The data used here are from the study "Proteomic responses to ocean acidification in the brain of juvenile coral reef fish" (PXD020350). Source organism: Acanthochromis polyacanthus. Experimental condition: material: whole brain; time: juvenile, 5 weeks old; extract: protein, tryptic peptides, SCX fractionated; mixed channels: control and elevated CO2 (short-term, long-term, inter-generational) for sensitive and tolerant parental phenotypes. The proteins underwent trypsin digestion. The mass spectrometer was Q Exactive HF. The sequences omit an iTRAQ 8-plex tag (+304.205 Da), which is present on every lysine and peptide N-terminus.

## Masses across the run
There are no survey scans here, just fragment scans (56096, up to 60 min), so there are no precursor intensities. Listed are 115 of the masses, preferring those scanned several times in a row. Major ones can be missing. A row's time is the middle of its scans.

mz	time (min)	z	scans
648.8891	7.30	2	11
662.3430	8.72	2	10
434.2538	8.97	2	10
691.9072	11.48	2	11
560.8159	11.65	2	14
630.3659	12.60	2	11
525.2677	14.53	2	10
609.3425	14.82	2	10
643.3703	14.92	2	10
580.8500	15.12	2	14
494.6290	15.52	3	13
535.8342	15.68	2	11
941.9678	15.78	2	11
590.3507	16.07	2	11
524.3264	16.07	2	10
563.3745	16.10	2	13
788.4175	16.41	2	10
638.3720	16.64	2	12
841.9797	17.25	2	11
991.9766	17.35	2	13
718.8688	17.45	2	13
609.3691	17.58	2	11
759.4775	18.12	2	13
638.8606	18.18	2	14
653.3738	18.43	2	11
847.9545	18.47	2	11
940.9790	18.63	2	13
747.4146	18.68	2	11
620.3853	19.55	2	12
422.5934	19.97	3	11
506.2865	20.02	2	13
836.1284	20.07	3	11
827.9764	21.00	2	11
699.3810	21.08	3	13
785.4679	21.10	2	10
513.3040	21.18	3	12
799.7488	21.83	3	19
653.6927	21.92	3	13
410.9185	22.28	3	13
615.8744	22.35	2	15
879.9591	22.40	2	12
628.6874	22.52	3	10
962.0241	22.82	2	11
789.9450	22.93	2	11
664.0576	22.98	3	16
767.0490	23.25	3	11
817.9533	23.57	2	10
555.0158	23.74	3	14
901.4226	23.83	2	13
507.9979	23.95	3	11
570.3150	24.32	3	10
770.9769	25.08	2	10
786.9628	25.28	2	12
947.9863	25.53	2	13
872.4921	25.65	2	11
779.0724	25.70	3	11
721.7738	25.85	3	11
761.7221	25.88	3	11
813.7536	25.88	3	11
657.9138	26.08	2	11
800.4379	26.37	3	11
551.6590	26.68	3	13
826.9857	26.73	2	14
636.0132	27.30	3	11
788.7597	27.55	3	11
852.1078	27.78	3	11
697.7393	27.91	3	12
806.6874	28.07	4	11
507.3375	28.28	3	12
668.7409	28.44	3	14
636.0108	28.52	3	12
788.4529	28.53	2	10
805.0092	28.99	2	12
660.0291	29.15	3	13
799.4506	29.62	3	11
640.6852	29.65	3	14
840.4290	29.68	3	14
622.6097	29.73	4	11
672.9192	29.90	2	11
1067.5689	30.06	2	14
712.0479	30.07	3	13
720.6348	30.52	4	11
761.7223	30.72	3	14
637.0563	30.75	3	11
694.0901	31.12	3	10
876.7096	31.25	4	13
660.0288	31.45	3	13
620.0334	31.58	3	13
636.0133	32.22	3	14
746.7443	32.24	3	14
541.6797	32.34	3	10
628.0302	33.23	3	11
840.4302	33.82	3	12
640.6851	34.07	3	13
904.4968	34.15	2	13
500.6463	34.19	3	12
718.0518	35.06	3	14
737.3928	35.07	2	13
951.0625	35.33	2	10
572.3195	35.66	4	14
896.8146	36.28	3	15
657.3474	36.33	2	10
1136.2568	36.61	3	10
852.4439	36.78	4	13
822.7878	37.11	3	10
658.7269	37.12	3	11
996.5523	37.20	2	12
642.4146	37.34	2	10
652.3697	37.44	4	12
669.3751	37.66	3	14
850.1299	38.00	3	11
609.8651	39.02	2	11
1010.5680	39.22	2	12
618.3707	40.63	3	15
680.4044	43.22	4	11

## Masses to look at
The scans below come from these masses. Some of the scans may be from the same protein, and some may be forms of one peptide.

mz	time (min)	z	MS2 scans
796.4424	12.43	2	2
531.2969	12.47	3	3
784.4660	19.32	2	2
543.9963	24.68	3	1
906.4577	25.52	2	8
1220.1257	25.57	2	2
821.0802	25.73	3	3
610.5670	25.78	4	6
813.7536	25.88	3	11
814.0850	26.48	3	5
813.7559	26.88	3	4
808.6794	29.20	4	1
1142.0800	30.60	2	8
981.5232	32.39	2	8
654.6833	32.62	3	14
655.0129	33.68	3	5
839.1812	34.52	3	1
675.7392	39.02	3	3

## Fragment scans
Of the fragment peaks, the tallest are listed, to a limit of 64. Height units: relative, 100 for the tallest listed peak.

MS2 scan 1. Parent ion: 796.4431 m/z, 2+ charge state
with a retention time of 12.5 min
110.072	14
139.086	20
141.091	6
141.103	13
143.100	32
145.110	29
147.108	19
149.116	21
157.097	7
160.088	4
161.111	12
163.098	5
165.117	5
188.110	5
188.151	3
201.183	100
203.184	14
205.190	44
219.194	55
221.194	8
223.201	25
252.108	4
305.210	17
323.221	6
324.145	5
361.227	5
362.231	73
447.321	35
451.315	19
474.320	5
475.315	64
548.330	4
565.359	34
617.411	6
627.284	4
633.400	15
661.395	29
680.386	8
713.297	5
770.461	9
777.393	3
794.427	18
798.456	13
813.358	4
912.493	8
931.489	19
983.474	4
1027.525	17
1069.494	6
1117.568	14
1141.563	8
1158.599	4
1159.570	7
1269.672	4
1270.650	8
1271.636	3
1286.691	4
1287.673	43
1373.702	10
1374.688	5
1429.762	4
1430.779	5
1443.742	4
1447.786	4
Candidate peptides:
- GIWHNDNK (confident)
Protein: creatine kinase (CKB, A0A3Q1GU17)
Interpreted peaks:
110.072	14 Imm-H
139.086	20 n/a
141.091	6 n/a
141.103	13 n/a
143.100	32 n/a
145.110	29 n/a
147.108	19 n/a
149.116	21 n/a
157.097	7 n/a
160.088	4 n/a
161.111	12 n/a
163.098	5 n/a
165.117	5 n/a
188.110	5 n/a
188.151	3 n/a
201.183	100 n/a
203.184	14 n/a
205.190	44 n/a
219.194	55 n/a
221.194	8 n/a
223.201	25 n/a
252.108	4 n/a
305.210	17 tag ion
323.221	6 n/a
324.145	5 n/a
361.227	5 n/a
362.231	73 b1
447.321	35 a2
451.315	19 y1
474.320	5 n/a
475.315	64 b2
548.330	4 y2-NH3
565.359	34 y2
617.411	6 n/a
627.284	4 n/a
633.400	15 a3
661.395	29 b3
680.386	8 y3
713.297	5 n/a
770.461	9 a4
777.393	3 y4-NH3
794.427	18 y4
798.456	13 b4
813.358	4 n/a
912.493	8 b5
931.489	19 y5
983.474	4 n/a
1027.525	17 b6
1069.494	6 n/a
1117.568	14 y6
1141.563	8 b7
1158.599	4 n/a
1159.570	7 n/a
1269.672	4 n/a
1270.650	8 n/a
1271.636	3 n/a
1286.691	4 n/a
1287.673	43 n/a
1373.702	10 n/a
1374.688	5 n/a
1429.762	4 n/a
1430.779	5 n/a
1443.742	4 n/a
1447.786	4 n/a

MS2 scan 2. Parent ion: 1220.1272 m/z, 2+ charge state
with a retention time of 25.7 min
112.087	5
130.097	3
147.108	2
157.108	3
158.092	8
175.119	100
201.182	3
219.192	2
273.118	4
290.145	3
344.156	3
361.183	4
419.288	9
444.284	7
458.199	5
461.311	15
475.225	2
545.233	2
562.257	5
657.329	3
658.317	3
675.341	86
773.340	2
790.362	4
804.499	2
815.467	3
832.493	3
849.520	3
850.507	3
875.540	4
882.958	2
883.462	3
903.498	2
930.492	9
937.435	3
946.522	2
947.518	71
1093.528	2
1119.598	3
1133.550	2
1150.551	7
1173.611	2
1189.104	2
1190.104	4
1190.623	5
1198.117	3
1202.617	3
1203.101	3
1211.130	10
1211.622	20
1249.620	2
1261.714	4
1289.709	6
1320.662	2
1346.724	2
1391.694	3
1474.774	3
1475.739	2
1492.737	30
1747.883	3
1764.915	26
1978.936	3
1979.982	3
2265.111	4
Candidate peptides:
- RGTGGVDTAAVGGVFDISNADR (confident)
Protein: creatine kinase (CKB, A0A3Q1GU17)
Interpreted peaks:
112.087	5 Imm-R-NH3
130.097	3 n/a
147.108	2 n/a
157.108	3 y1-H2O
158.092	8 y1-NH3
175.119	100 y1
201.182	3 n/a
219.192	2 n/a
273.118	4 y2-NH3
290.145	3 y2
344.156	3 y3-NH3
361.183	4 y3
419.288	9 n/a
444.284	7 n/a
458.199	5 y4-NH3
461.311	15 b1
475.225	2 y4
545.233	2 y5-NH3
562.257	5 y5
657.329	3 y6-H2O
658.317	3 y6-NH3
675.341	86 y6
773.340	2 y7-NH3
790.362	4 y7
804.499	2 a6
815.467	3 b6-NH3
832.493	3 b6
849.520	3 n/a
850.507	3 n/a
875.540	4 n/a
882.958	2 b16^2
883.462	3 b16^2 isotope
903.498	2 n/a
930.492	9 b7-NH3
937.435	3 y8
946.522	2 n/a
947.518	71 b7
1093.528	2 y10
1119.598	3 b9
1133.550	2 n/a
1150.551	7 y11
1173.611	2 b10-NH3
1189.104	2 n/a
1190.104	4 n/a
1190.623	5 b10
1198.117	3 n/a
1202.617	3 n/a
1203.101	3 n/a
1211.130	10 parent-H2O^2
1211.622	20 parent-NH3^2
1249.620	2 y12
1261.714	4 a11
1289.709	6 b11
1320.662	2 y13
1346.724	2 b12
1391.694	3 y14
1474.774	3 n/a
1475.739	2 n/a
1492.737	30 y15
1747.883	3 b16-NH3
1764.915	26 b16
1978.936	3 y21
1979.982	3 n/a
2265.111	4 b21

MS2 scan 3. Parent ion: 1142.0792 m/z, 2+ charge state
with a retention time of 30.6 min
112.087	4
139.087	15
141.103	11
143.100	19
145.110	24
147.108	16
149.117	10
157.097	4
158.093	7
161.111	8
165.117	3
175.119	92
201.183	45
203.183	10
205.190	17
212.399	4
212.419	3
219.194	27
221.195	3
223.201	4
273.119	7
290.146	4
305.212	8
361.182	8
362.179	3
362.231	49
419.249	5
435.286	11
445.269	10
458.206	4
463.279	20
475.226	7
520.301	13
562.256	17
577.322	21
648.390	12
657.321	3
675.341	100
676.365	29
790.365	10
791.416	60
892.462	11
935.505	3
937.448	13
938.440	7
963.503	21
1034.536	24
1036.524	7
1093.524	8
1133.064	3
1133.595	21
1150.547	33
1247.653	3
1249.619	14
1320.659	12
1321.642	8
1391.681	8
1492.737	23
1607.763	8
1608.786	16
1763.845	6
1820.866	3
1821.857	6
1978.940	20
Compared with scan 2, the neutral mass is about 156.10 Da lighter. Shared peaks include scan 2's y7, y8, y10, y11, y12, y13, y14 and y15. Shifted by that mass: scan 2's b7 to 791.416 (b6 here), b9 to 963.503 (b8 here), b10 to 1034.536 (b9 here), b11 to 1133.595 (b10 here), b16 to 1608.786 (b15 here).
Candidate peptides:
- GTGGVDTAAVGGVFDISNADR (confident)
Protein: creatine kinase (CKB, A0A3Q1GU17)
Interpreted peaks:
112.087	4 Imm-R-NH3
139.087	15 n/a
141.103	11 n/a
143.100	19 n/a
145.110	24 n/a
147.108	16 n/a
149.117	10 n/a
157.097	4 int(GV)
158.093	7 y1-NH3
161.111	8 n/a
165.117	3 n/a
175.119	92 y1
201.183	45 n/a
203.183	10 n/a
205.190	17 n/a
212.399	4 n/a
212.419	3 n/a
219.194	27 n/a
221.195	3 n/a
223.201	4 n/a
273.119	7 y2-NH3
290.146	4 y2
305.212	8 tag ion
361.182	8 y3
362.179	3 n/a
362.231	49 b1
419.249	5 n/a
435.286	11 a2
445.269	10 b2-H2O
458.206	4 y4-NH3
463.279	20 b2
475.226	7 y4
520.301	13 b3
562.256	17 y5
577.322	21 b4
648.390	12 n/a
657.321	3 y6-H2O
675.341	100 y6
676.365	29 n/a
790.365	10 y7
791.416	60 b6
892.462	11 b7
935.505	3 a8
937.448	13 y8
938.440	7 n/a
963.503	21 b8
1034.536	24 b9
1036.524	7 n/a
1093.524	8 y10
1133.064	3 parent-H2O^2
1133.595	21 b10
1150.547	33 y11
1247.653	3 b12
1249.619	14 y12
1320.659	12 y13
1321.642	8 n/a
1391.681	8 y14
1492.737	23 y15
1607.763	8 y16
1608.786	16 b15
1763.845	6 y18
1820.866	3 y19
1821.857	6 y19 isotope
1978.940	20 n/a

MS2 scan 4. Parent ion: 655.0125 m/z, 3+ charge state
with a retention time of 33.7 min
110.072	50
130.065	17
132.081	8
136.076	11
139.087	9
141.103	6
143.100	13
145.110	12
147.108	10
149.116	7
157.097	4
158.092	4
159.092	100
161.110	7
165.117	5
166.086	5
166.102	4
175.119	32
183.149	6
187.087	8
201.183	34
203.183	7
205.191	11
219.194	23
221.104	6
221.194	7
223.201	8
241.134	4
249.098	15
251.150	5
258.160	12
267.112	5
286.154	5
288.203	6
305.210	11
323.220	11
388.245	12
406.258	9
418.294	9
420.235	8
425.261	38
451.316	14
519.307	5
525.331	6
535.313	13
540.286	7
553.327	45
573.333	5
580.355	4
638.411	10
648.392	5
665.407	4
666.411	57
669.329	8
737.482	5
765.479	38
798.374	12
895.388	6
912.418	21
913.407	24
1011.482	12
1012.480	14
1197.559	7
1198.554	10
Candidate peptides:
- TFLVWVNEEDHLR selected as M+1 (tentative)
- TFLVWVN[+0.9840]EEDHLR (doubtful)
The extra dalton could be deamidation or an isotope peak.
Protein: creatine kinase (CKB, A0A3Q1GU17), if the peptide is right
Interpreted peaks for the first candidate:
110.072	50 Imm-H
130.065	17 n/a
132.081	8 n/a
136.076	11 n/a
139.087	9 n/a
141.103	6 n/a
143.100	13 n/a
145.110	12 n/a
147.108	10 n/a
149.116	7 n/a
157.097	4 n/a
158.092	4 y1-NH3
159.092	100 Imm-W
161.110	7 n/a
165.117	5 n/a
166.086	5 n/a
166.102	4 n/a
175.119	32 y1
183.149	6 n/a
187.087	8 n/a
201.183	34 n/a
203.183	7 n/a
205.191	11 n/a
219.194	23 n/a
221.104	6 n/a
221.194	7 n/a
223.201	8 n/a
241.134	4 n/a
249.098	15 n/a
251.150	5 int(HL)
258.160	12 int(VW-CO)
267.112	5 n/a
286.154	5 int(VW)
288.203	6 y2
305.210	11 tag ion
323.220	11 n/a
388.245	12 n/a
406.258	9 b1
418.294	9 n/a
420.235	8 n/a
425.261	38 y3
451.316	14 n/a
519.307	5 n/a
525.331	6 a2
535.313	13 b2-H2O
540.286	7 y4
553.327	45 b2
573.333	5 n/a
580.355	4 n/a
638.411	10 a3
648.392	5 n/a
665.407	4 n/a
666.411	57 b3
669.329	8 y5
737.482	5 a4
765.479	38 b4
798.374	12 y6
895.388	6 y7-NH3
912.418	21 y7
913.407	24 n/a
1011.482	12 y8
1012.480	14 y8 isotope
1197.559	7 y9
1198.554	10 y9 isotope

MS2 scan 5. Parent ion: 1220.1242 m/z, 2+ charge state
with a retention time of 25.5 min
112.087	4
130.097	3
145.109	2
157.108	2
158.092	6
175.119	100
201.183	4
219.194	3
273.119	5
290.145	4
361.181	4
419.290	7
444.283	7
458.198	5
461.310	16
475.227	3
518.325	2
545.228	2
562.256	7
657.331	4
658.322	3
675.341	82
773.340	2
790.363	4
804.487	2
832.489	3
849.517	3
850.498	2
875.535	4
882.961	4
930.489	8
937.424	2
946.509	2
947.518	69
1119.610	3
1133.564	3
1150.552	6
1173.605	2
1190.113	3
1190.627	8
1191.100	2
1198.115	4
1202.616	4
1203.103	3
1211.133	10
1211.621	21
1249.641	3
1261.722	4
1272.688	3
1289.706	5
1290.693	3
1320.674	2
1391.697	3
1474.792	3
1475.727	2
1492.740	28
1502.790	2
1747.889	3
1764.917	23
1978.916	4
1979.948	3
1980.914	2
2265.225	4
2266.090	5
Same precursor as scan 2 and at about the same time. Shared peaks include that scan's y6, y7, y8, y11, y13, y14, y15 and y21.
Candidate peptides:
- RGTGGVDTAAVGGVFDISNADR (confident)
Protein: creatine kinase (CKB, A0A3Q1GU17)
Interpreted peaks:
112.087	4 Imm-R-NH3
130.097	3 n/a
145.109	2 n/a
157.108	2 y1-H2O
158.092	6 y1-NH3
175.119	100 y1
201.183	4 n/a
219.194	3 n/a
273.119	5 y2-NH3
290.145	4 y2
361.181	4 y3
419.290	7 n/a
444.283	7 n/a
458.198	5 y4-NH3
461.310	16 b1
475.227	3 y4
518.325	2 b2
545.228	2 y5-NH3
562.256	7 y5
657.331	4 y6-H2O
658.322	3 y6-NH3
675.341	82 y6
773.340	2 y7-NH3
790.363	4 y7
804.487	2 n/a
832.489	3 b6
849.517	3 n/a
850.498	2 n/a
875.535	4 n/a
882.961	4 b16^2
930.489	8 b7-NH3
937.424	2 y8
946.509	2 n/a
947.518	69 b7
1119.610	3 b9
1133.564	3 n/a
1150.552	6 y11
1173.605	2 b10-NH3
1190.113	3 n/a
1190.627	8 b10
1191.100	2 n/a
1198.115	4 n/a
1202.616	4 n/a
1203.103	3 n/a
1211.133	10 parent-H2O^2
1211.621	21 parent-NH3^2
1249.641	3 n/a
1261.722	4 n/a
1272.688	3 b11-NH3
1289.706	5 b11
1290.693	3 n/a
1320.674	2 y13
1391.697	3 y14
1474.792	3 n/a
1475.727	2 y15-NH3
1492.740	28 y15
1502.790	2 n/a
1747.889	3 b16-NH3
1764.917	23 b16
1978.916	4 y21
1979.948	3 n/a
1980.914	2 n/a
2265.225	4 n/a
2266.090	5 n/a

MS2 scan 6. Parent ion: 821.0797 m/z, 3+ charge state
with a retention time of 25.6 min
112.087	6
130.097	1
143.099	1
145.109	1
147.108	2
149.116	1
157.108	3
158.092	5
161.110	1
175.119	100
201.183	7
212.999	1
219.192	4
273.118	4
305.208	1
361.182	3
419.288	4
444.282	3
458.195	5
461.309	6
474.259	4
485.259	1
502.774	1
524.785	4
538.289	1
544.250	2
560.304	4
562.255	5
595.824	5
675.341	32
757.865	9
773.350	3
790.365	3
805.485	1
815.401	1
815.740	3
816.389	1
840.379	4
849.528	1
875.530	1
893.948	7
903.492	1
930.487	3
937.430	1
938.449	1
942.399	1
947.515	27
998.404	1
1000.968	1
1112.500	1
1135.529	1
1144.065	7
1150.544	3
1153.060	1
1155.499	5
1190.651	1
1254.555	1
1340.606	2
Candidate peptides: unassigned

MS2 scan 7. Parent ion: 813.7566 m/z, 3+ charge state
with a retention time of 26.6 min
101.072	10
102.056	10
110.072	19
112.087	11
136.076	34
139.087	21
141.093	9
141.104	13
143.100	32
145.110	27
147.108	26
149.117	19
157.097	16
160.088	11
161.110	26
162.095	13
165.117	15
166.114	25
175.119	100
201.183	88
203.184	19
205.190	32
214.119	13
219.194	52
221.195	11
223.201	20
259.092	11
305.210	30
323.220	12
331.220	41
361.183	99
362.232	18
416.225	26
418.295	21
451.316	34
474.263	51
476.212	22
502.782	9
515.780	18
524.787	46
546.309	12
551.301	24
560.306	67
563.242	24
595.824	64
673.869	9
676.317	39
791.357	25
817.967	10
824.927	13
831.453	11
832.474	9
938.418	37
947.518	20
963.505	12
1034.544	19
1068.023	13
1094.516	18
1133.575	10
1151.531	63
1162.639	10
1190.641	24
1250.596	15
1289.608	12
Same neutral mass as scan 2, at another charge. Recurring here: that scan's b7, b10, y1 and y3.
Candidate peptides:
- RGTGGVDTAAVGGVFDISNADR (fairly confident)
Protein: creatine kinase (CKB, A0A3Q1GU17)
Interpreted peaks:
101.072	10 n/a
102.056	10 n/a
110.072	19 n/a
112.087	11 Imm-R-NH3
136.076	34 n/a
139.087	21 n/a
141.093	9 n/a
141.104	13 n/a
143.100	32 n/a
145.110	27 n/a
147.108	26 n/a
149.117	19 n/a
157.097	16 n/a
160.088	11 n/a
161.110	26 n/a
162.095	13 n/a
165.117	15 n/a
166.114	25 n/a
175.119	100 y1
201.183	88 n/a
203.184	19 n/a
205.190	32 n/a
214.119	13 int(GGV)
219.194	52 n/a
221.195	11 n/a
223.201	20 n/a
259.092	11 n/a
305.210	30 tag ion
323.220	12 n/a
331.220	41 n/a
361.183	99 y3
362.232	18 n/a
416.225	26 n/a
418.295	21 n/a
451.316	34 n/a
474.263	51 b7^2
476.212	22 n/a
502.782	9 n/a
515.780	18 b8-H2O^2
524.787	46 b8^2
546.309	12 n/a
551.301	24 b9-H2O^2
560.306	67 b9^2
563.242	24 n/a
595.824	64 b10^2
673.869	9 b12^2
676.317	39 n/a
791.357	25 n/a
817.967	10 n/a
824.927	13 n/a
831.453	11 n/a
832.474	9 n/a
938.418	37 n/a
947.518	20 b7
963.505	12 n/a
1034.544	19 n/a
1068.023	13 n/a
1094.516	18 n/a
1133.575	10 n/a
1151.531	63 n/a
1162.639	10 a10
1190.641	24 b10
1250.596	15 n/a
1289.608	12 n/a

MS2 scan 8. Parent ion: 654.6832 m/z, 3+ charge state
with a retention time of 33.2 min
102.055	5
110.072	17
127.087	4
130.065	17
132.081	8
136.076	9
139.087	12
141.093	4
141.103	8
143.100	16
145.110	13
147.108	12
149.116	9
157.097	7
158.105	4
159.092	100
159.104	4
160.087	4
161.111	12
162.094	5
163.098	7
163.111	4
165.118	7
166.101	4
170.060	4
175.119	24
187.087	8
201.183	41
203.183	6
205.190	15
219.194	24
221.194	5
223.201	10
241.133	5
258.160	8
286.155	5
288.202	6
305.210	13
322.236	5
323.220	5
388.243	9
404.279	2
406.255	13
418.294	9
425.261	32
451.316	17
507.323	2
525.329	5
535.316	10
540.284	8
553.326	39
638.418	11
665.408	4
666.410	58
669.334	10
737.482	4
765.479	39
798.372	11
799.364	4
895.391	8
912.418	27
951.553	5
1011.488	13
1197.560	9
Candidate peptides:
- TFLVWVNEEDHLR (confident)
Protein: creatine kinase (CKB, A0A3Q1GU17)
Interpreted peaks:
102.055	5 Imm-E
110.072	17 Imm-H
127.087	4 n/a
130.065	17 n/a
132.081	8 n/a
136.076	9 n/a
139.087	12 n/a
141.093	4 n/a
141.103	8 n/a
143.100	16 n/a
145.110	13 n/a
147.108	12 n/a
149.116	9 n/a
157.097	7 n/a
158.105	4 n/a
159.092	100 Imm-W
159.104	4 n/a
160.087	4 n/a
161.111	12 n/a
162.094	5 n/a
163.098	7 n/a
163.111	4 n/a
165.118	7 n/a
166.101	4 n/a
170.060	4 n/a
175.119	24 y1
187.087	8 n/a
201.183	41 n/a
203.183	6 n/a
205.190	15 n/a
219.194	24 n/a
221.194	5 n/a
223.201	10 n/a
241.133	5 n/a
258.160	8 int(VW-CO)
286.155	5 int(VW)
288.202	6 y2
305.210	13 tag ion
322.236	5 n/a
323.220	5 n/a
388.243	9 n/a
404.279	2 n/a
406.255	13 b1
418.294	9 n/a
425.261	32 y3
451.316	17 n/a
507.323	2 n/a
525.329	5 a2
535.316	10 b2-H2O
540.284	8 y4
553.326	39 b2
638.418	11 a3
665.408	4 n/a
666.410	58 b3
669.334	10 y5
737.482	4 a4
765.479	39 b4
798.372	11 y6
799.364	4 n/a
895.391	8 y7-NH3
912.418	27 y7
951.553	5 b5
1011.488	13 y8
1197.560	9 y9

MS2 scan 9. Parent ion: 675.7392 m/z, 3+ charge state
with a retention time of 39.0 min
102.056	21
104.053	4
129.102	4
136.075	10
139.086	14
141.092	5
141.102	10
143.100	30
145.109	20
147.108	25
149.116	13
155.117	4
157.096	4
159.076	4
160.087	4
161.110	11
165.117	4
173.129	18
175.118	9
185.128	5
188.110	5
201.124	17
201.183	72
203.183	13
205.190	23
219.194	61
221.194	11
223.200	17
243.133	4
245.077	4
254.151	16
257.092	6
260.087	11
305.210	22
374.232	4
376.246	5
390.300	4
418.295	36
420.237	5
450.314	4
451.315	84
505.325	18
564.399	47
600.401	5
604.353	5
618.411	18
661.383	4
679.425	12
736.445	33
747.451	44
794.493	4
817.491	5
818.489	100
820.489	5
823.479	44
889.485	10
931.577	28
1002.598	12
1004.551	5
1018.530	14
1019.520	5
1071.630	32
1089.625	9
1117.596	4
Candidate peptides:
- LSIEALASLSGDLK (confident)
Protein: creatine kinase (CKB, A0A3Q1GU17)
Interpreted peaks:
102.056	21 Imm-E
104.053	4 n/a
129.102	4 n/a
136.075	10 n/a
139.086	14 n/a
141.092	5 n/a
141.102	10 n/a
143.100	30 n/a
145.109	20 n/a
147.108	25 n/a
149.116	13 n/a
155.117	4 n/a
157.096	4 n/a
159.076	4 int(AS)
160.087	4 n/a
161.110	11 n/a
165.117	4 n/a
173.129	18 int(SI-CO)
175.118	9 n/a
185.128	5 int(AL)
188.110	5 n/a
201.124	17 int(SI)
201.183	72 n/a
203.183	13 n/a
205.190	23 n/a
219.194	61 n/a
221.194	11 n/a
223.200	17 n/a
243.133	4 int(IE)
245.077	4 n/a
254.151	16 n/a
257.092	6 n/a
260.087	11 int(SGD)
305.210	22 tag ion
374.232	4 n/a
376.246	5 n/a
390.300	4 a1
418.295	36 b1
420.237	5 n/a
450.314	4 n/a
451.315	84 y1
505.325	18 b2
564.399	47 y2
600.401	5 b3-H2O
604.353	5 y9^2
618.411	18 b3
661.383	4 n/a
679.425	12 y3
736.445	33 y4
747.451	44 b4
794.493	4 n/a
817.491	5 n/a
818.489	100 b5
820.489	5 n/a
823.479	44 y5
889.485	10 n/a
931.577	28 b6
1002.598	12 b7
1004.551	5 n/a
1018.530	14 n/a
1019.520	5 n/a
1071.630	32 b8-H2O
1089.625	9 b8
1117.596	4 n/a
Looks chimeric with: DIAGLDEVITELK (3+, m/z 675.40): 661.383 is b4; 794.493 is y4; 889.485 is b6; 1018.530 is b7; 1117.596 is b8

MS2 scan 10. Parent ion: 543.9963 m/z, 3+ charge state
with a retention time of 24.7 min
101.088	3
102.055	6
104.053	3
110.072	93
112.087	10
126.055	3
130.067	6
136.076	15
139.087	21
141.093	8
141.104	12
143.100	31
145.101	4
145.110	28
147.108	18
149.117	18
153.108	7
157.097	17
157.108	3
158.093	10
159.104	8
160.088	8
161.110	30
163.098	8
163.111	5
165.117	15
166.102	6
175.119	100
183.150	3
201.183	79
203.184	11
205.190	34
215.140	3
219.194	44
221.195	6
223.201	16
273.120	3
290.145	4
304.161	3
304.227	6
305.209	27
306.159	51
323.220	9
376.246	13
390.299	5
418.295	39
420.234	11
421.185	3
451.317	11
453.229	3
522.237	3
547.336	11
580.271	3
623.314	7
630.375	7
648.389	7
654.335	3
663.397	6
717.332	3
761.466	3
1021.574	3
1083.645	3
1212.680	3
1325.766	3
Candidate peptides:
- IETLFKDR (confident)
Protein: creatine kinase (CKB, A0A3Q1GU17)
Interpreted peaks:
101.088	3 n/a
102.055	6 Imm-E
104.053	3 n/a
110.072	93 n/a
112.087	10 Imm-R-NH3
126.055	3 n/a
130.067	6 n/a
136.076	15 n/a
139.087	21 n/a
141.093	8 n/a
141.104	12 n/a
143.100	31 n/a
145.101	4 n/a
145.110	28 n/a
147.108	18 n/a
149.117	18 n/a
153.108	7 n/a
157.097	17 n/a
157.108	3 y1-H2O
158.093	10 y1-NH3
159.104	8 n/a
160.088	8 n/a
161.110	30 n/a
163.098	8 n/a
163.111	5 n/a
165.117	15 n/a
166.102	6 n/a
175.119	100 y1
183.150	3 n/a
201.183	79 n/a
203.184	11 n/a
205.190	34 n/a
215.140	3 n/a
219.194	44 n/a
221.195	6 n/a
223.201	16 n/a
273.120	3 y2-NH3
290.145	4 y2
304.161	3 n/a
304.227	6 n/a
305.209	27 tag ion
306.159	51 n/a
323.220	9 n/a
376.246	13 n/a
390.299	5 a1
418.295	39 b1
420.234	11 n/a
421.185	3 n/a
451.317	11 n/a
453.229	3 n/a
522.237	3 n/a
547.336	11 b2
580.271	3 n/a
623.314	7 n/a
630.375	7 b3-H2O
648.389	7 b3
654.335	3 n/a
663.397	6 n/a
717.332	3 n/a
761.466	3 b4
1021.574	3 n/a
1083.645	3 y6
1212.680	3 y7
1325.766	3 n/a

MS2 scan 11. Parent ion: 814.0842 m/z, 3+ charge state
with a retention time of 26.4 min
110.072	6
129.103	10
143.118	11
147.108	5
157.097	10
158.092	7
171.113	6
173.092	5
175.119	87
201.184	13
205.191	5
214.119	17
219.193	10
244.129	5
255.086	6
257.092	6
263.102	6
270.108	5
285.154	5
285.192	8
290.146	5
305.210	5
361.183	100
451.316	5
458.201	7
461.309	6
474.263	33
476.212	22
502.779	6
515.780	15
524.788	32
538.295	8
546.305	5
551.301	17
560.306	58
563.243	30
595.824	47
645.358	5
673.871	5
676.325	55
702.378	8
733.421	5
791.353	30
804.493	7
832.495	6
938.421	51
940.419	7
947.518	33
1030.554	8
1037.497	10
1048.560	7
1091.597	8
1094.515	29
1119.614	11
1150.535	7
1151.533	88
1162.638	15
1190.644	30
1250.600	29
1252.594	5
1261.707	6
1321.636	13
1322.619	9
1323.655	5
Compared with scan 7, this peptide measures about 0.98 Da heavier. Recurring here: scan 7's b7^2, b8^2, b9^2, b10, b10^2, b12^2, y1 and y3.
Candidate peptides:
- RGTGGVDTAAVGGVFDISN[+0.9840]ADR (confident)
Protein: creatine kinase (CKB, A0A3Q1GU17)
Interpreted peaks:
110.072	6 n/a
129.103	10 int(GV-CO)
143.118	11 int(AV-CO)
147.108	5 n/a
157.097	10 int(GV)
158.092	7 y1-NH3
171.113	6 int(AV)
173.092	5 int(TA)
175.119	87 y1
201.184	13 n/a
205.191	5 n/a
214.119	17 int(GGV)
219.193	10 n/a
244.129	5 int(TAA)
255.086	6 n/a
257.092	6 n/a
263.102	6 int(FD)
270.108	5 n/a
285.154	5 int(AVGG)
285.192	8 n/a
290.146	5 y2
305.210	5 tag ion
361.183	100 y3
451.316	5 n/a
458.201	7 y4-H2O
461.309	6 b1
474.263	33 b7^2
476.212	22 y4
502.779	6 n/a
515.780	15 b8-H2O^2
524.788	32 b8^2
538.295	8 n/a
546.305	5 n/a
551.301	17 b9-H2O^2
560.306	58 b9^2
563.243	30 y5
595.824	47 b10^2
645.358	5 b11^2
673.871	5 b12^2
676.325	55 y6
702.378	8 b13^2
733.421	5 b5
791.353	30 y7
804.493	7 n/a
832.495	6 b6
938.421	51 y8
940.419	7 n/a
947.518	33 b7
1030.554	8 b8-H2O
1037.497	10 y9
1048.560	7 b8
1091.597	8 n/a
1094.515	29 y10
1119.614	11 b9
1150.535	7 n/a
1151.533	88 y11
1162.638	15 n/a
1190.644	30 b10
1250.600	29 y12
1252.594	5 n/a
1261.707	6 n/a
1321.636	13 y13
1322.619	9 n/a
1323.655	5 n/a

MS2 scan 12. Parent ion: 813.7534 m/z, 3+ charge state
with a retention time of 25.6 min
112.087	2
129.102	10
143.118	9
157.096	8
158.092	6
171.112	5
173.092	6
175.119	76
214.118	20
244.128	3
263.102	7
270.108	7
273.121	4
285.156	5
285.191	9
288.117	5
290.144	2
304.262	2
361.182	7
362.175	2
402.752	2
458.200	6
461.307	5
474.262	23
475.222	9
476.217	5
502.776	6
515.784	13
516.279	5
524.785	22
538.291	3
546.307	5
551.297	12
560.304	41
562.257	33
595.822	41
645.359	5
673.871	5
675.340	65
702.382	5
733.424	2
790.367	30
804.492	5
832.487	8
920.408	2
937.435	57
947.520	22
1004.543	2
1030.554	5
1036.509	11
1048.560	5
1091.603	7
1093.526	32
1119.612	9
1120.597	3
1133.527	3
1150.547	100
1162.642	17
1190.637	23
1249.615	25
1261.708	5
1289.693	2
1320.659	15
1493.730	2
The same neutral mass as scan 2, at another charge and at about the same time. Shared peaks include that scan's y5, y6, y7, y8, y10, y11, y12 and y13.
Candidate peptides:
- RGTGGVDTAAVGGVFDISNADR (confident)
Protein: creatine kinase (CKB, A0A3Q1GU17)
Interpreted peaks:
112.087	2 Imm-R-NH3
129.102	10 int(GV-CO)
143.118	9 int(AV-CO)
157.096	8 int(GV)
158.092	6 y1-NH3
171.112	5 int(AV)
173.092	6 int(TA)
175.119	76 y1
214.118	20 int(GGV)
244.128	3 int(TAA)
263.102	7 int(FD)
270.108	7 int(DTA-H2O)
273.121	4 y2-NH3
285.156	5 int(AVGG)
285.191	9 n/a
288.117	5 int(DTA)
290.144	2 y2
304.262	2 n/a
361.182	7 y3
362.175	2 n/a
402.752	2 n/a
458.200	6 y4-NH3
461.307	5 b1
474.262	23 b7^2
475.222	9 y4
476.217	5 n/a
502.776	6 n/a
515.784	13 b8-H2O^2
516.279	5 b8-NH3^2
524.785	22 b8^2
538.291	3 n/a
546.307	5 n/a
551.297	12 b9-H2O^2
560.304	41 b9^2
562.257	33 y5
595.822	41 b10^2
645.359	5 b11^2
673.871	5 b12^2
675.340	65 y6
702.382	5 b13^2
733.424	2 b5
790.367	30 y7
804.492	5 a6
832.487	8 b6
920.408	2 y8-NH3
937.435	57 y8
947.520	22 b7
1004.543	2 n/a
1030.554	5 b8-H2O
1036.509	11 y9
1048.560	5 b8
1091.603	7 a9
1093.526	32 y10
1119.612	9 b9
1120.597	3 n/a
1133.527	3 y11-NH3
1150.547	100 y11
1162.642	17 a10
1190.637	23 b10
1249.615	25 y12
1261.708	5 a11
1289.693	2 b11
1320.659	15 y13
1493.730	2 n/a

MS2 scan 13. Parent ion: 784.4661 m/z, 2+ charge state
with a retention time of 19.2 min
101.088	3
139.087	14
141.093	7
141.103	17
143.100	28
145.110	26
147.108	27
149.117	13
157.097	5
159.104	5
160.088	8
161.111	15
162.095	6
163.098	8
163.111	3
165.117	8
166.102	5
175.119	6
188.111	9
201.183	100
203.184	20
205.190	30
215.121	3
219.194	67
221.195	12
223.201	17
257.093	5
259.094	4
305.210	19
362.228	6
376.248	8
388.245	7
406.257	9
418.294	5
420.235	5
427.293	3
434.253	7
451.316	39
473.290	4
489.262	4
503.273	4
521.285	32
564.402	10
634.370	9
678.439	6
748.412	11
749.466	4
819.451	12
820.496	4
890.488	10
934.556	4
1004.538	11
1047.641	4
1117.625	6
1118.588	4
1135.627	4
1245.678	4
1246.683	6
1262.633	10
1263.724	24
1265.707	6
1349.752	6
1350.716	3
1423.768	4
Candidate peptides:
- TDLNAANLK (confident)
Protein: creatine kinase (CKB, A0A3Q1GU17)
Interpreted peaks:
101.088	3 n/a
139.087	14 n/a
141.093	7 n/a
141.103	17 n/a
143.100	28 n/a
145.110	26 n/a
147.108	27 n/a
149.117	13 n/a
157.097	5 n/a
159.104	5 n/a
160.088	8 n/a
161.111	15 n/a
162.095	6 n/a
163.098	8 n/a
163.111	3 n/a
165.117	8 n/a
166.102	5 n/a
175.119	6 n/a
188.111	9 n/a
201.183	100 n/a
203.184	20 n/a
205.190	30 n/a
215.121	3 n/a
219.194	67 n/a
221.195	12 n/a
223.201	17 n/a
257.093	5 n/a
259.094	4 n/a
305.210	19 tag ion
362.228	6 n/a
376.248	8 n/a
388.245	7 n/a
406.257	9 b1
418.294	5 n/a
420.235	5 n/a
427.293	3 n/a
434.253	7 n/a
451.316	39 y1
473.290	4 n/a
489.262	4 n/a
503.273	4 b2-H2O
521.285	32 b2
564.402	10 y2
634.370	9 b3
678.439	6 y3
748.412	11 b4
749.466	4 n/a
819.451	12 b5
820.496	4 n/a
890.488	10 b6
934.556	4 y6
1004.538	11 b7
1047.641	4 y7
1117.625	6 b8
1118.588	4 n/a
1135.627	4 n/a
1245.678	4 n/a
1246.683	6 n/a
1262.633	10 n/a
1263.724	24 n/a
1265.707	6 n/a
1349.752	6 n/a
1350.716	3 n/a
1423.768	4 n/a

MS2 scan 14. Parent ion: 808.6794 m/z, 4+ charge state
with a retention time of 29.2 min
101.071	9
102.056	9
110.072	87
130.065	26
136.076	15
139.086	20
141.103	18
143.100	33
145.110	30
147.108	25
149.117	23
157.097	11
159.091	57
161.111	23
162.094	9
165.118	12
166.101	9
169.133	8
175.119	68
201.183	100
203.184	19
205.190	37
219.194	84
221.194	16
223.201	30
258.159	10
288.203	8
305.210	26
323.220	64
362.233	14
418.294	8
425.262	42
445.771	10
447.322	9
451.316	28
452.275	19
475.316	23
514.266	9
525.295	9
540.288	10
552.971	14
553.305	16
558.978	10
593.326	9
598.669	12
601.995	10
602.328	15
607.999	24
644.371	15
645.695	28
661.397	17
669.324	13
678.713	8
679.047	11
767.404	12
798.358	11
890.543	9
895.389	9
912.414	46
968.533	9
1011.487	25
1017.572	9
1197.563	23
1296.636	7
Candidate peptides:
- GIWHNDNKTFLVWVNEEDHLR selected as M+1 (fairly confident)
Protein: creatine kinase (CKB, A0A3Q1GU17)
Interpreted peaks:
101.071	9 n/a
102.056	9 Imm-E
110.072	87 Imm-H
130.065	26 n/a
136.076	15 n/a
139.086	20 n/a
141.103	18 n/a
143.100	33 n/a
145.110	30 n/a
147.108	25 n/a
149.117	23 n/a
157.097	11 n/a
159.091	57 Imm-W
161.111	23 n/a
162.094	9 n/a
165.118	12 n/a
166.101	9 n/a
169.133	8 n/a
175.119	68 y1
201.183	100 n/a
203.184	19 n/a
205.190	37 n/a
219.194	84 n/a
221.194	16 n/a
223.201	30 n/a
258.159	10 n/a
288.203	8 y2
305.210	26 tag ion
323.220	64 n/a
362.233	14 b1
418.294	8 n/a
425.262	42 y3
445.771	10 n/a
447.322	9 a2
451.316	28 n/a
452.275	19 n/a
475.316	23 b2
514.266	9 b6^2
525.295	9 b8^3
540.288	10 y4
552.971	14 n/a
553.305	16 n/a
558.978	10 b9^3
593.326	9 n/a
598.669	12 n/a
601.995	10 n/a
602.328	15 n/a
607.999	24 b10^3
644.371	15 n/a
645.695	28 b11^3
661.397	17 b3
669.324	13 y5
678.713	8 b12^3
679.047	11 b12^3 isotope
767.404	12 n/a
798.358	11 n/a
890.543	9 n/a
895.389	9 y7-NH3
912.414	46 y7
968.533	9 n/a
1011.487	25 y8
1017.572	9 b12^2
1197.563	23 y9
1296.636	7 y10

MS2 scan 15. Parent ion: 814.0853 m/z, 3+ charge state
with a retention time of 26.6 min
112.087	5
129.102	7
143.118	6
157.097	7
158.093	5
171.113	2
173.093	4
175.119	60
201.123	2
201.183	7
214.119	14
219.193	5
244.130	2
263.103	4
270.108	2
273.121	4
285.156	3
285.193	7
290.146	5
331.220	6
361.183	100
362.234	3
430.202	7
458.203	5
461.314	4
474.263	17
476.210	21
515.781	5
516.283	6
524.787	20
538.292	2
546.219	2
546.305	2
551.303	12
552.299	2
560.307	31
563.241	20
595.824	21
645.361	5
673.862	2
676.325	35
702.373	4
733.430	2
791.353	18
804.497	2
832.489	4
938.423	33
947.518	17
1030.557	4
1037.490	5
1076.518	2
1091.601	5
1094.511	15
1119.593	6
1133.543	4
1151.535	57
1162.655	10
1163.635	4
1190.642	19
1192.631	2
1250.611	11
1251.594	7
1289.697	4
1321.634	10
Same precursor as scan 11 and at about the same time. Recurring here: scan 11's y6, y7, y8, y9, y10, y11, y12 and y13.
Candidate peptides:
- RGTGGVDTAAVGGVFDISN[+0.9840]ADR (confident)
Protein: creatine kinase (CKB, A0A3Q1GU17)
Interpreted peaks:
112.087	5 Imm-R-NH3
129.102	7 int(GV-CO)
143.118	6 int(AV-CO)
157.097	7 int(GV)
158.093	5 y1-NH3
171.113	2 int(AV)
173.093	4 int(TA)
175.119	60 y1
201.123	2 int(IS)
201.183	7 n/a
214.119	14 int(GGV)
219.193	5 n/a
244.130	2 int(TAA)
263.103	4 int(FD)
270.108	2 n/a
273.121	4 y2-NH3
285.156	3 int(AVGG)
285.193	7 n/a
290.146	5 y2
331.220	6 n/a
361.183	100 y3
362.234	3 n/a
430.202	7 n/a
458.203	5 y4-H2O
461.314	4 b1
474.263	17 b7^2
476.210	21 y4
515.781	5 b8-H2O^2
516.283	6 b8-H2O^2 isotope
524.787	20 b8^2
538.292	2 n/a
546.219	2 y5-NH3
546.305	2 n/a
551.303	12 b9-H2O^2
552.299	2 n/a
560.307	31 b9^2
563.241	20 y5
595.824	21 b10^2
645.361	5 b11^2
673.862	2 b12^2
676.325	35 y6
702.373	4 b13^2
733.430	2 b5
791.353	18 y7
804.497	2 a6
832.489	4 b6
938.423	33 y8
947.518	17 b7
1030.557	4 b8-H2O
1037.490	5 y9
1076.518	2 n/a
1091.601	5 n/a
1094.511	15 y10
1119.593	6 b9
1133.543	4 n/a
1151.535	57 y11
1162.655	10 a10
1163.635	4 n/a
1190.642	19 b10
1192.631	2 n/a
1250.611	11 y12
1251.594	7 n/a
1289.697	4 b11
1321.634	10 y13

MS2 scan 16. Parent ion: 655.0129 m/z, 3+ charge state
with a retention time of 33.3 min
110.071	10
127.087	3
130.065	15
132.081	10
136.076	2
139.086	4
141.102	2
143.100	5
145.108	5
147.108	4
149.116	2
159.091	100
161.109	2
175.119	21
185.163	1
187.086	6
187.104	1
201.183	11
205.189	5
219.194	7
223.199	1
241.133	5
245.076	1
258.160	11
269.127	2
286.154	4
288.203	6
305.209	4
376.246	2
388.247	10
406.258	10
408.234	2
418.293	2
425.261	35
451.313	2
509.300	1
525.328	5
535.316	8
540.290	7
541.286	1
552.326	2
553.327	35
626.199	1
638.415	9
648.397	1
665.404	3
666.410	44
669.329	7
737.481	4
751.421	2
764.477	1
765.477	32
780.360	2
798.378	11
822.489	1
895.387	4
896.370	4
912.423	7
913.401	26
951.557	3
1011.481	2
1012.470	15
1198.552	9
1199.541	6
Relative to scan 8, this peptide measures about 0.99 Da heavier. Recurring here: scan 8's b4, b5, y1, y2, y3, y4, y5 and y6. Shifted by that mass: that scan's y7 to 913.401, y8 to 1012.470, y9 to 1198.552.
Candidate peptides:
- TFLVWVN[+0.9840]EEDHLR (confident)
Protein: creatine kinase (CKB, A0A3Q1GU17)
Interpreted peaks:
110.071	10 Imm-H
127.087	3 n/a
130.065	15 n/a
132.081	10 n/a
136.076	2 n/a
139.086	4 n/a
141.102	2 n/a
143.100	5 n/a
145.108	5 n/a
147.108	4 n/a
149.116	2 n/a
159.091	100 Imm-W
161.109	2 n/a
175.119	21 y1
185.163	1 n/a
187.086	6 n/a
187.104	1 n/a
201.183	11 n/a
205.189	5 n/a
219.194	7 n/a
223.199	1 n/a
241.133	5 n/a
245.076	1 int(N[+0.9840]E)
258.160	11 int(VW-CO)
269.127	2 n/a
286.154	4 int(VW)
288.203	6 y2
305.209	4 n/a
376.246	2 n/a
388.247	10 n/a
406.258	10 b1
408.234	2 y3-NH3
418.293	2 n/a
425.261	35 y3
451.313	2 n/a
509.300	1 n/a
525.328	5 a2
535.316	8 b2-H2O
540.290	7 y4
541.286	1 n/a
552.326	2 n/a
553.327	35 b2
626.199	1 n/a
638.415	9 a3
648.397	1 b3-H2O
665.404	3 n/a
666.410	44 b3
669.329	7 y5
737.481	4 a4
751.421	2 n/a
764.477	1 n/a
765.477	32 b4
780.360	2 y6-H2O
798.378	11 y6
822.489	1 n/a
895.387	4 y7-H2O
896.370	4 y7-NH3
912.423	7 n/a
913.401	26 y7
951.557	3 b5
1011.481	2 n/a
1012.470	15 y8
1198.552	9 y9
1199.541	6 n/a

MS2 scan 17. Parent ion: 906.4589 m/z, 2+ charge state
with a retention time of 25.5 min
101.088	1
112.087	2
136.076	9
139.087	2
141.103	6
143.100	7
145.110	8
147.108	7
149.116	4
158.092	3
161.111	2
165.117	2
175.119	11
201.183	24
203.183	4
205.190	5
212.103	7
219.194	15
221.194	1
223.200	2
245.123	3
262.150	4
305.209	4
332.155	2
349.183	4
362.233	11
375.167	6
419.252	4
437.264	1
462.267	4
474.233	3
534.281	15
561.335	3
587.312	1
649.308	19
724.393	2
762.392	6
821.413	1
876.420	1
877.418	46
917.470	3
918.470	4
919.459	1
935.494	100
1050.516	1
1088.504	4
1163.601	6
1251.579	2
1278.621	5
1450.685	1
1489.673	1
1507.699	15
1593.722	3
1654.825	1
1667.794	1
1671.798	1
Candidate peptides:
- GGDDLDPNYVLSSR (confident)
Protein: creatine kinase (CKB, A0A3Q1GU17)
Interpreted peaks:
101.088	1 n/a
112.087	2 Imm-R-NH3
136.076	9 Imm-Y
139.087	2 n/a
141.103	6 n/a
143.100	7 n/a
145.110	8 n/a
147.108	7 n/a
149.116	4 n/a
158.092	3 y1-NH3
161.111	2 n/a
165.117	2 n/a
175.119	11 y1
201.183	24 n/a
203.183	4 n/a
205.190	5 n/a
212.103	7 int(PN)
219.194	15 n/a
221.194	1 n/a
223.200	2 n/a
245.123	3 y2-NH3
262.150	4 y2
305.209	4 tag ion
332.155	2 y3-NH3
349.183	4 y3
362.233	11 b1
375.167	6 int(PNY)
419.252	4 b2
437.264	1 n/a
462.267	4 y4
474.233	3 int(PNYV)
534.281	15 b3
561.335	3 y5
587.312	1 n/a
649.308	19 b4
724.393	2 y6
762.392	6 b5
821.413	1 y7-NH3
876.420	1 n/a
877.418	46 b6
917.470	3 y8-H2O
918.470	4 y8-NH3
919.459	1 n/a
935.494	100 y8
1050.516	1 y9
1088.504	4 b8
1163.601	6 y10
1251.579	2 b9
1278.621	5 y11
1450.685	1 y13
1489.673	1 n/a
1507.699	15 n/a
1593.722	3 n/a
1654.825	1 n/a
1667.794	1 n/a
1671.798	1 n/a

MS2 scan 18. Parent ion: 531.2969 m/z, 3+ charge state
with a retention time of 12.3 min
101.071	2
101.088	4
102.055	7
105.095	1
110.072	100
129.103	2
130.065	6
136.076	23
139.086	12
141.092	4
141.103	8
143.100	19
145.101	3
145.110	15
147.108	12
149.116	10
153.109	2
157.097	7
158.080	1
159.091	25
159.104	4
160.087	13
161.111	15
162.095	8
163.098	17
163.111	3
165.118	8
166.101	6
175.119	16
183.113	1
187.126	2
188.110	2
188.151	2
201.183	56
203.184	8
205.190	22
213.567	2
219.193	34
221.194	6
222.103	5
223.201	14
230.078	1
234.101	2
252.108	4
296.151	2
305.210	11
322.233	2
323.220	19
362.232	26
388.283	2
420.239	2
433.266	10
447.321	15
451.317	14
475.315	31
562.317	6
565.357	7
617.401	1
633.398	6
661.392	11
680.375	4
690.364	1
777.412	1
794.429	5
The same neutral mass as scan 1, at another charge and at about the same time. Recurring here: scan 1's b1, b2, b3, y1, y2 and y4.
Candidate peptides:
- GIWHNDNK (confident)
Protein: creatine kinase (CKB, A0A3Q1GU17)
Interpreted peaks:
101.071	2 n/a
101.088	4 n/a
102.055	7 n/a
105.095	1 n/a
110.072	100 Imm-H
129.103	2 n/a
130.065	6 n/a
136.076	23 n/a
139.086	12 n/a
141.092	4 n/a
141.103	8 n/a
143.100	19 n/a
145.101	3 n/a
145.110	15 n/a
147.108	12 n/a
149.116	10 n/a
153.109	2 n/a
157.097	7 n/a
158.080	1 n/a
159.091	25 Imm-W
159.104	4 n/a
160.087	13 n/a
161.111	15 n/a
162.095	8 n/a
163.098	17 n/a
163.111	3 n/a
165.118	8 n/a
166.101	6 n/a
175.119	16 n/a
183.113	1 n/a
187.126	2 n/a
188.110	2 n/a
188.151	2 n/a
201.183	56 n/a
203.184	8 n/a
205.190	22 n/a
213.567	2 n/a
219.193	34 n/a
221.194	6 n/a
222.103	5 n/a
223.201	14 n/a
230.078	1 n/a
234.101	2 n/a
252.108	4 n/a
296.151	2 n/a
305.210	11 tag ion
322.233	2 n/a
323.220	19 n/a
362.232	26 b1
388.283	2 n/a
420.239	2 n/a
433.266	10 n/a
447.321	15 a2
451.317	14 y1
475.315	31 b2
562.317	6 n/a
565.357	7 y2
617.401	1 n/a
633.398	6 a3
661.392	11 b3
680.375	4 n/a
690.364	1 n/a
777.412	1 n/a
794.429	5 y4

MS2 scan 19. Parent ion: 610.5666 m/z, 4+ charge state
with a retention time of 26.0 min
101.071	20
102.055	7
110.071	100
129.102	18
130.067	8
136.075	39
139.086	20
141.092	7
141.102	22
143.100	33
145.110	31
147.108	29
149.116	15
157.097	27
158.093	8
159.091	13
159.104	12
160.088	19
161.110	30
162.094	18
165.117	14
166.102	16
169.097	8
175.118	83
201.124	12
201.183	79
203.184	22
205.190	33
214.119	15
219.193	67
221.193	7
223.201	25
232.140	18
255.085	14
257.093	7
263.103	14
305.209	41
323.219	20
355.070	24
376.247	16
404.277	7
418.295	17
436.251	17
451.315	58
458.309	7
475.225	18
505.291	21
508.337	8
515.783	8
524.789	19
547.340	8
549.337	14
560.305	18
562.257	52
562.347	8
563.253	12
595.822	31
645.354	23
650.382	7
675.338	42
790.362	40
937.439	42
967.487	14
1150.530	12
Same neutral mass as scan 12, in a different charge state and at about the same time. The peaks in common include scan 12's b11^2, y1, y4, y5, y6, y7, y8 and y11.
Candidate peptides:
- RGTGGVDTAAVGGVFDISNADR (fairly confident)
Protein: creatine kinase (CKB, A0A3Q1GU17)
Interpreted peaks:
101.071	20 n/a
102.055	7 n/a
110.071	100 n/a
129.102	18 n/a
130.067	8 n/a
136.075	39 n/a
139.086	20 n/a
141.092	7 n/a
141.102	22 n/a
143.100	33 n/a
145.110	31 n/a
147.108	29 n/a
149.116	15 n/a
157.097	27 n/a
158.093	8 y1-NH3
159.091	13 n/a
159.104	12 n/a
160.088	19 n/a
161.110	30 n/a
162.094	18 n/a
165.117	14 n/a
166.102	16 n/a
169.097	8 n/a
175.118	83 y1
201.124	12 n/a
201.183	79 n/a
203.184	22 n/a
205.190	33 n/a
214.119	15 int(GGV)
219.193	67 n/a
221.193	7 n/a
223.201	25 n/a
232.140	18 n/a
255.085	14 n/a
257.093	7 n/a
263.103	14 n/a
305.209	41 tag ion
323.219	20 n/a
355.070	24 n/a
376.247	16 n/a
404.277	7 n/a
418.295	17 n/a
436.251	17 n/a
451.315	58 n/a
458.309	7 n/a
475.225	18 y4
505.291	21 n/a
508.337	8 n/a
515.783	8 b8-H2O^2
524.789	19 b8^2
547.340	8 n/a
549.337	14 n/a
560.305	18 b9^2
562.257	52 y5
562.347	8 n/a
563.253	12 n/a
595.822	31 b10^2
645.354	23 b11^2
650.382	7 n/a
675.338	42 y6
790.362	40 y7
937.439	42 y8
967.487	14 n/a
1150.530	12 y11

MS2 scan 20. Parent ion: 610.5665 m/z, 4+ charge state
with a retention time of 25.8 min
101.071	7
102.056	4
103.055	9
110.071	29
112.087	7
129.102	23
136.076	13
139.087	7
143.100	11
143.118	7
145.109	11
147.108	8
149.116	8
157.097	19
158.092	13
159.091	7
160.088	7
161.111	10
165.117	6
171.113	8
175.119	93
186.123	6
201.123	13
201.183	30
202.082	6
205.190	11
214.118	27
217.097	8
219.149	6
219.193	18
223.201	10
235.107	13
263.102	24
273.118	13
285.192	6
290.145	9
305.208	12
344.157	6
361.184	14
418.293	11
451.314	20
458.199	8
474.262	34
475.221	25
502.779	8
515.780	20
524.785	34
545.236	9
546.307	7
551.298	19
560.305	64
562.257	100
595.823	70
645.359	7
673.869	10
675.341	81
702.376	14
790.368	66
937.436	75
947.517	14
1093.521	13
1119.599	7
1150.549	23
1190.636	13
The same precursor as scan 19 and at about the same time. Recurring here: that scan's b11^2, y1, y4, y5, y6, y7, y8 and y11.
Candidate peptides:
- RGTGGVDTAAVGGVFDISNADR (confident)
Protein: creatine kinase (CKB, A0A3Q1GU17)
Interpreted peaks:
101.071	7 n/a
102.056	4 n/a
103.055	9 n/a
110.071	29 n/a
112.087	7 Imm-R-NH3
129.102	23 int(GV-CO)
136.076	13 n/a
139.087	7 n/a
143.100	11 n/a
143.118	7 int(AV-CO)
145.109	11 n/a
147.108	8 n/a
149.116	8 n/a
157.097	19 int(GV)
158.092	13 y1-NH3
159.091	7 n/a
160.088	7 n/a
161.111	10 n/a
165.117	6 n/a
171.113	8 int(AV)
175.119	93 y1
186.123	6 n/a
201.123	13 int(IS)
201.183	30 n/a
202.082	6 int(SN)
205.190	11 n/a
214.118	27 int(GGV)
217.097	8 n/a
219.149	6 n/a
219.193	18 n/a
223.201	10 n/a
235.107	13 int(FD-CO)
263.102	24 int(FD)
273.118	13 y2-NH3
285.192	6 n/a
290.145	9 y2
305.208	12 n/a
344.157	6 y3-NH3
361.184	14 y3
418.293	11 n/a
451.314	20 n/a
458.199	8 y4-NH3
474.262	34 b7^2
475.221	25 y4
502.779	8 n/a
515.780	20 b8-H2O^2
524.785	34 b8^2
545.236	9 y5-NH3
546.307	7 n/a
551.298	19 b9-H2O^2
560.305	64 b9^2
562.257	100 y5
595.823	70 b10^2
645.359	7 b11^2
673.869	10 b12^2
675.341	81 y6
702.376	14 b13^2
790.368	66 y7
937.436	75 y8
947.517	14 b7
1093.521	13 y10
1119.599	7 b9
1150.549	23 y11
1190.636	13 b10

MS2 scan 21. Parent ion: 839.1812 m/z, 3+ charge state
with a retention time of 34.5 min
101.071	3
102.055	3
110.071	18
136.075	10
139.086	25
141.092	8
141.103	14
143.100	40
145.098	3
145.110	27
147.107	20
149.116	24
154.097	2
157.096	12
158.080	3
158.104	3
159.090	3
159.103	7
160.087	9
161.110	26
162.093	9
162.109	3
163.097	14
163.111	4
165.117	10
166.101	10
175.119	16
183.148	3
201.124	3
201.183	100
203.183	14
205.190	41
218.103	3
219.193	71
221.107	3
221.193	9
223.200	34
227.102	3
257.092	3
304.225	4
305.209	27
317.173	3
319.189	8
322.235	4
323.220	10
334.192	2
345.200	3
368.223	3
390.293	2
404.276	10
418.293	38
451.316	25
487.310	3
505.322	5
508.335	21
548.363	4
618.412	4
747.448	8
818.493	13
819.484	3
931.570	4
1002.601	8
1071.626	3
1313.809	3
Candidate peptides:
- LSIEALASLSGDLKGK selected as M+1 (confident)
Protein: creatine kinase (CKB, A0A3Q1GU17)
Interpreted peaks:
101.071	3 n/a
102.055	3 Imm-E
110.071	18 n/a
136.075	10 n/a
139.086	25 n/a
141.092	8 n/a
141.103	14 n/a
143.100	40 n/a
145.098	3 n/a
145.110	27 n/a
147.107	20 n/a
149.116	24 n/a
154.097	2 n/a
157.096	12 n/a
158.080	3 n/a
158.104	3 n/a
159.090	3 n/a
159.103	7 n/a
160.087	9 n/a
161.110	26 n/a
162.093	9 n/a
162.109	3 n/a
163.097	14 n/a
163.111	4 n/a
165.117	10 n/a
166.101	10 n/a
175.119	16 n/a
183.148	3 n/a
201.124	3 n/a
201.183	100 n/a
203.183	14 n/a
205.190	41 n/a
218.103	3 n/a
219.193	71 n/a
221.107	3 n/a
221.193	9 n/a
223.200	34 n/a
227.102	3 n/a
257.092	3 n/a
304.225	4 n/a
305.209	27 tag ion
317.173	3 n/a
319.189	8 n/a
322.235	4 n/a
323.220	10 n/a
334.192	2 n/a
345.200	3 n/a
368.223	3 n/a
390.293	2 a1
404.276	10 n/a
418.293	38 b1
451.316	25 y1
487.310	3 b2-H2O
505.322	5 b2
508.335	21 y2
548.363	4 n/a
618.412	4 b3
747.448	8 b4
818.493	13 b5
819.484	3 n/a
931.570	4 b6
1002.601	8 b7
1071.626	3 b8-H2O
1313.809	3 n/a

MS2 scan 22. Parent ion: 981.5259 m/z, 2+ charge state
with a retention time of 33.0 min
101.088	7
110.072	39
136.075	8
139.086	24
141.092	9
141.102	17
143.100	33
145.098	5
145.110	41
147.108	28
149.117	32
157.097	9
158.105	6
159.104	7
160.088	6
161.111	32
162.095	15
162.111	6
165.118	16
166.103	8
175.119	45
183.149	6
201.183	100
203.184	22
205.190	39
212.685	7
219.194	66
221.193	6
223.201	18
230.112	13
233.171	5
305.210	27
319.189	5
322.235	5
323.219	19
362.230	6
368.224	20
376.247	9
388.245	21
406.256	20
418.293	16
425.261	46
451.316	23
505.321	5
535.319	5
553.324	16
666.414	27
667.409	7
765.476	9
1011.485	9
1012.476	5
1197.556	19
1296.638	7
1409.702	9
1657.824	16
The same neutral mass as scan 8, at another charge and at about the same time. Recurring here: scan 8's b1, b2, b3, b4, y1, y3, y8 and y9.
Candidate peptides:
- TFLVWVNEEDHLR (confident)
Protein: creatine kinase (CKB, A0A3Q1GU17)
Interpreted peaks:
101.088	7 n/a
110.072	39 Imm-H
136.075	8 n/a
139.086	24 n/a
141.092	9 n/a
141.102	17 n/a
143.100	33 n/a
145.098	5 n/a
145.110	41 n/a
147.108	28 n/a
149.117	32 n/a
157.097	9 n/a
158.105	6 n/a
159.104	7 n/a
160.088	6 n/a
161.111	32 n/a
162.095	15 n/a
162.111	6 n/a
165.118	16 n/a
166.103	8 n/a
175.119	45 y1
183.149	6 n/a
201.183	100 n/a
203.184	22 n/a
205.190	39 n/a
212.685	7 n/a
219.194	66 n/a
221.193	6 n/a
223.201	18 n/a
230.112	13 n/a
233.171	5 n/a
305.210	27 tag ion
319.189	5 n/a
322.235	5 n/a
323.219	19 n/a
362.230	6 n/a
368.224	20 n/a
376.247	9 n/a
388.245	21 n/a
406.256	20 b1
418.293	16 n/a
425.261	46 y3
451.316	23 n/a
505.321	5 n/a
535.319	5 b2-H2O
553.324	16 b2
666.414	27 b3
667.409	7 n/a
765.476	9 b4
1011.485	9 y8
1012.476	5 n/a
1197.556	19 y9
1296.638	7 y10
1409.702	9 y11
1657.824	16 b11-NH3

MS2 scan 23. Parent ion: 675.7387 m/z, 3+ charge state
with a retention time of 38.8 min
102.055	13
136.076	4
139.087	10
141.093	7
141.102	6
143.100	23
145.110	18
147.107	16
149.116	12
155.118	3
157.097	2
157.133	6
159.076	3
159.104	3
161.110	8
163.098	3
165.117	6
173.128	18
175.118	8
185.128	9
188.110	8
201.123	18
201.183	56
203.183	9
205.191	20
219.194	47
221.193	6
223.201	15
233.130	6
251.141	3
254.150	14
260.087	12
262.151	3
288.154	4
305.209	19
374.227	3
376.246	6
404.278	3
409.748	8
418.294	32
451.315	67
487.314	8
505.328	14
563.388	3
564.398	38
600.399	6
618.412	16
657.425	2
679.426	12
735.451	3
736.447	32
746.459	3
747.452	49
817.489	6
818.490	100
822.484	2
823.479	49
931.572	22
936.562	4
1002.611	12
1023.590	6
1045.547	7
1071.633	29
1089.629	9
The same precursor as scan 9 and at about the same time. The peaks in common include that scan's b5, b6, b7, y1, y2, y3, y4 and y5.
Candidate peptides:
- LSIEALASLSGDLK (confident)
Protein: creatine kinase (CKB, A0A3Q1GU17)
Interpreted peaks:
102.055	13 Imm-E
136.076	4 n/a
139.087	10 n/a
141.093	7 n/a
141.102	6 n/a
143.100	23 n/a
145.110	18 n/a
147.107	16 n/a
149.116	12 n/a
155.118	3 n/a
157.097	2 n/a
157.133	6 int(AL-CO)
159.076	3 int(AS)
159.104	3 n/a
161.110	8 n/a
163.098	3 n/a
165.117	6 n/a
173.128	18 int(SI-CO)
175.118	8 n/a
185.128	9 int(AL)
188.110	8 n/a
201.123	18 int(SI)
201.183	56 n/a
203.183	9 n/a
205.191	20 n/a
219.194	47 n/a
221.193	6 n/a
223.201	15 n/a
233.130	6 n/a
251.141	3 n/a
254.150	14 n/a
260.087	12 int(SGD)
262.151	3 n/a
288.154	4 int(SLS)
305.209	19 tag ion
374.227	3 n/a
376.246	6 n/a
404.278	3 n/a
409.748	8 n/a
418.294	32 b1
451.315	67 y1
487.314	8 b2-H2O
505.328	14 b2
563.388	3 n/a
564.398	38 y2
600.399	6 b3-H2O
618.412	16 b3
657.425	2 n/a
679.426	12 y3
735.451	3 n/a
736.447	32 y4
746.459	3 n/a
747.452	49 b4
817.489	6 n/a
818.490	100 b5
822.484	2 n/a
823.479	49 y5
931.572	22 b6
936.562	4 y6
1002.611	12 b7
1023.590	6 y7
1045.547	7 n/a
1071.633	29 b8-H2O
1089.629	9 n/a

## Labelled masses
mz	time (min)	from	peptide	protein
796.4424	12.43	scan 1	GIWHNDNK	CKB
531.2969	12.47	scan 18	GIWHNDNK	CKB
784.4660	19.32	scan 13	TDLNAANLK	CKB
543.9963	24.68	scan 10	IETLFKDR	CKB
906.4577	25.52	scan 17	GGDDLDPNYVLSSR	CKB
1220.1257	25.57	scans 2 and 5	RGTGGVDTAAVGGVFDISNADR	CKB
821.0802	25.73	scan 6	not assigned	-
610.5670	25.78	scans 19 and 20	RGTGGVDTAAVGGVFDISNADR	CKB
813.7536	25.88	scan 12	RGTGGVDTAAVGGVFDISNADR	CKB
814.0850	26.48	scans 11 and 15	RGTGGVDTAAVGGVFDISN[+0.9840]ADR	CKB
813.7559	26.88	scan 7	RGTGGVDTAAVGGVFDISNADR	CKB
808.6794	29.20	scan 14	GIWHNDNKTFLVWVNEEDHLR selected as M+1	CKB
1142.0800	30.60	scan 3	GTGGVDTAAVGGVFDISNADR	CKB
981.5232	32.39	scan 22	TFLVWVNEEDHLR	CKB
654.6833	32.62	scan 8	TFLVWVNEEDHLR	CKB
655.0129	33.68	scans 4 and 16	TFLVWVN[+0.9840]EEDHLR	CKB
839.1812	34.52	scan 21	LSIEALASLSGDLKGK selected as M+1	CKB
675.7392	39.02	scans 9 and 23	LSIEALASLSGDLK	CKB

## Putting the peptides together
- Scans 1, 2, 3, 5, 7, 8, 9, 10, 11, 12, 13, 14, 15, 16, 17, 18, 19, 20, 21, 22 and 23: 10 peptides of creatine kinase (CKB, A0A3Q1GU17). These scans cover residues 167-189, 216-231, 275-295, 319-326 and 379-400 of its 440 residues. Scan 4 may belong here too.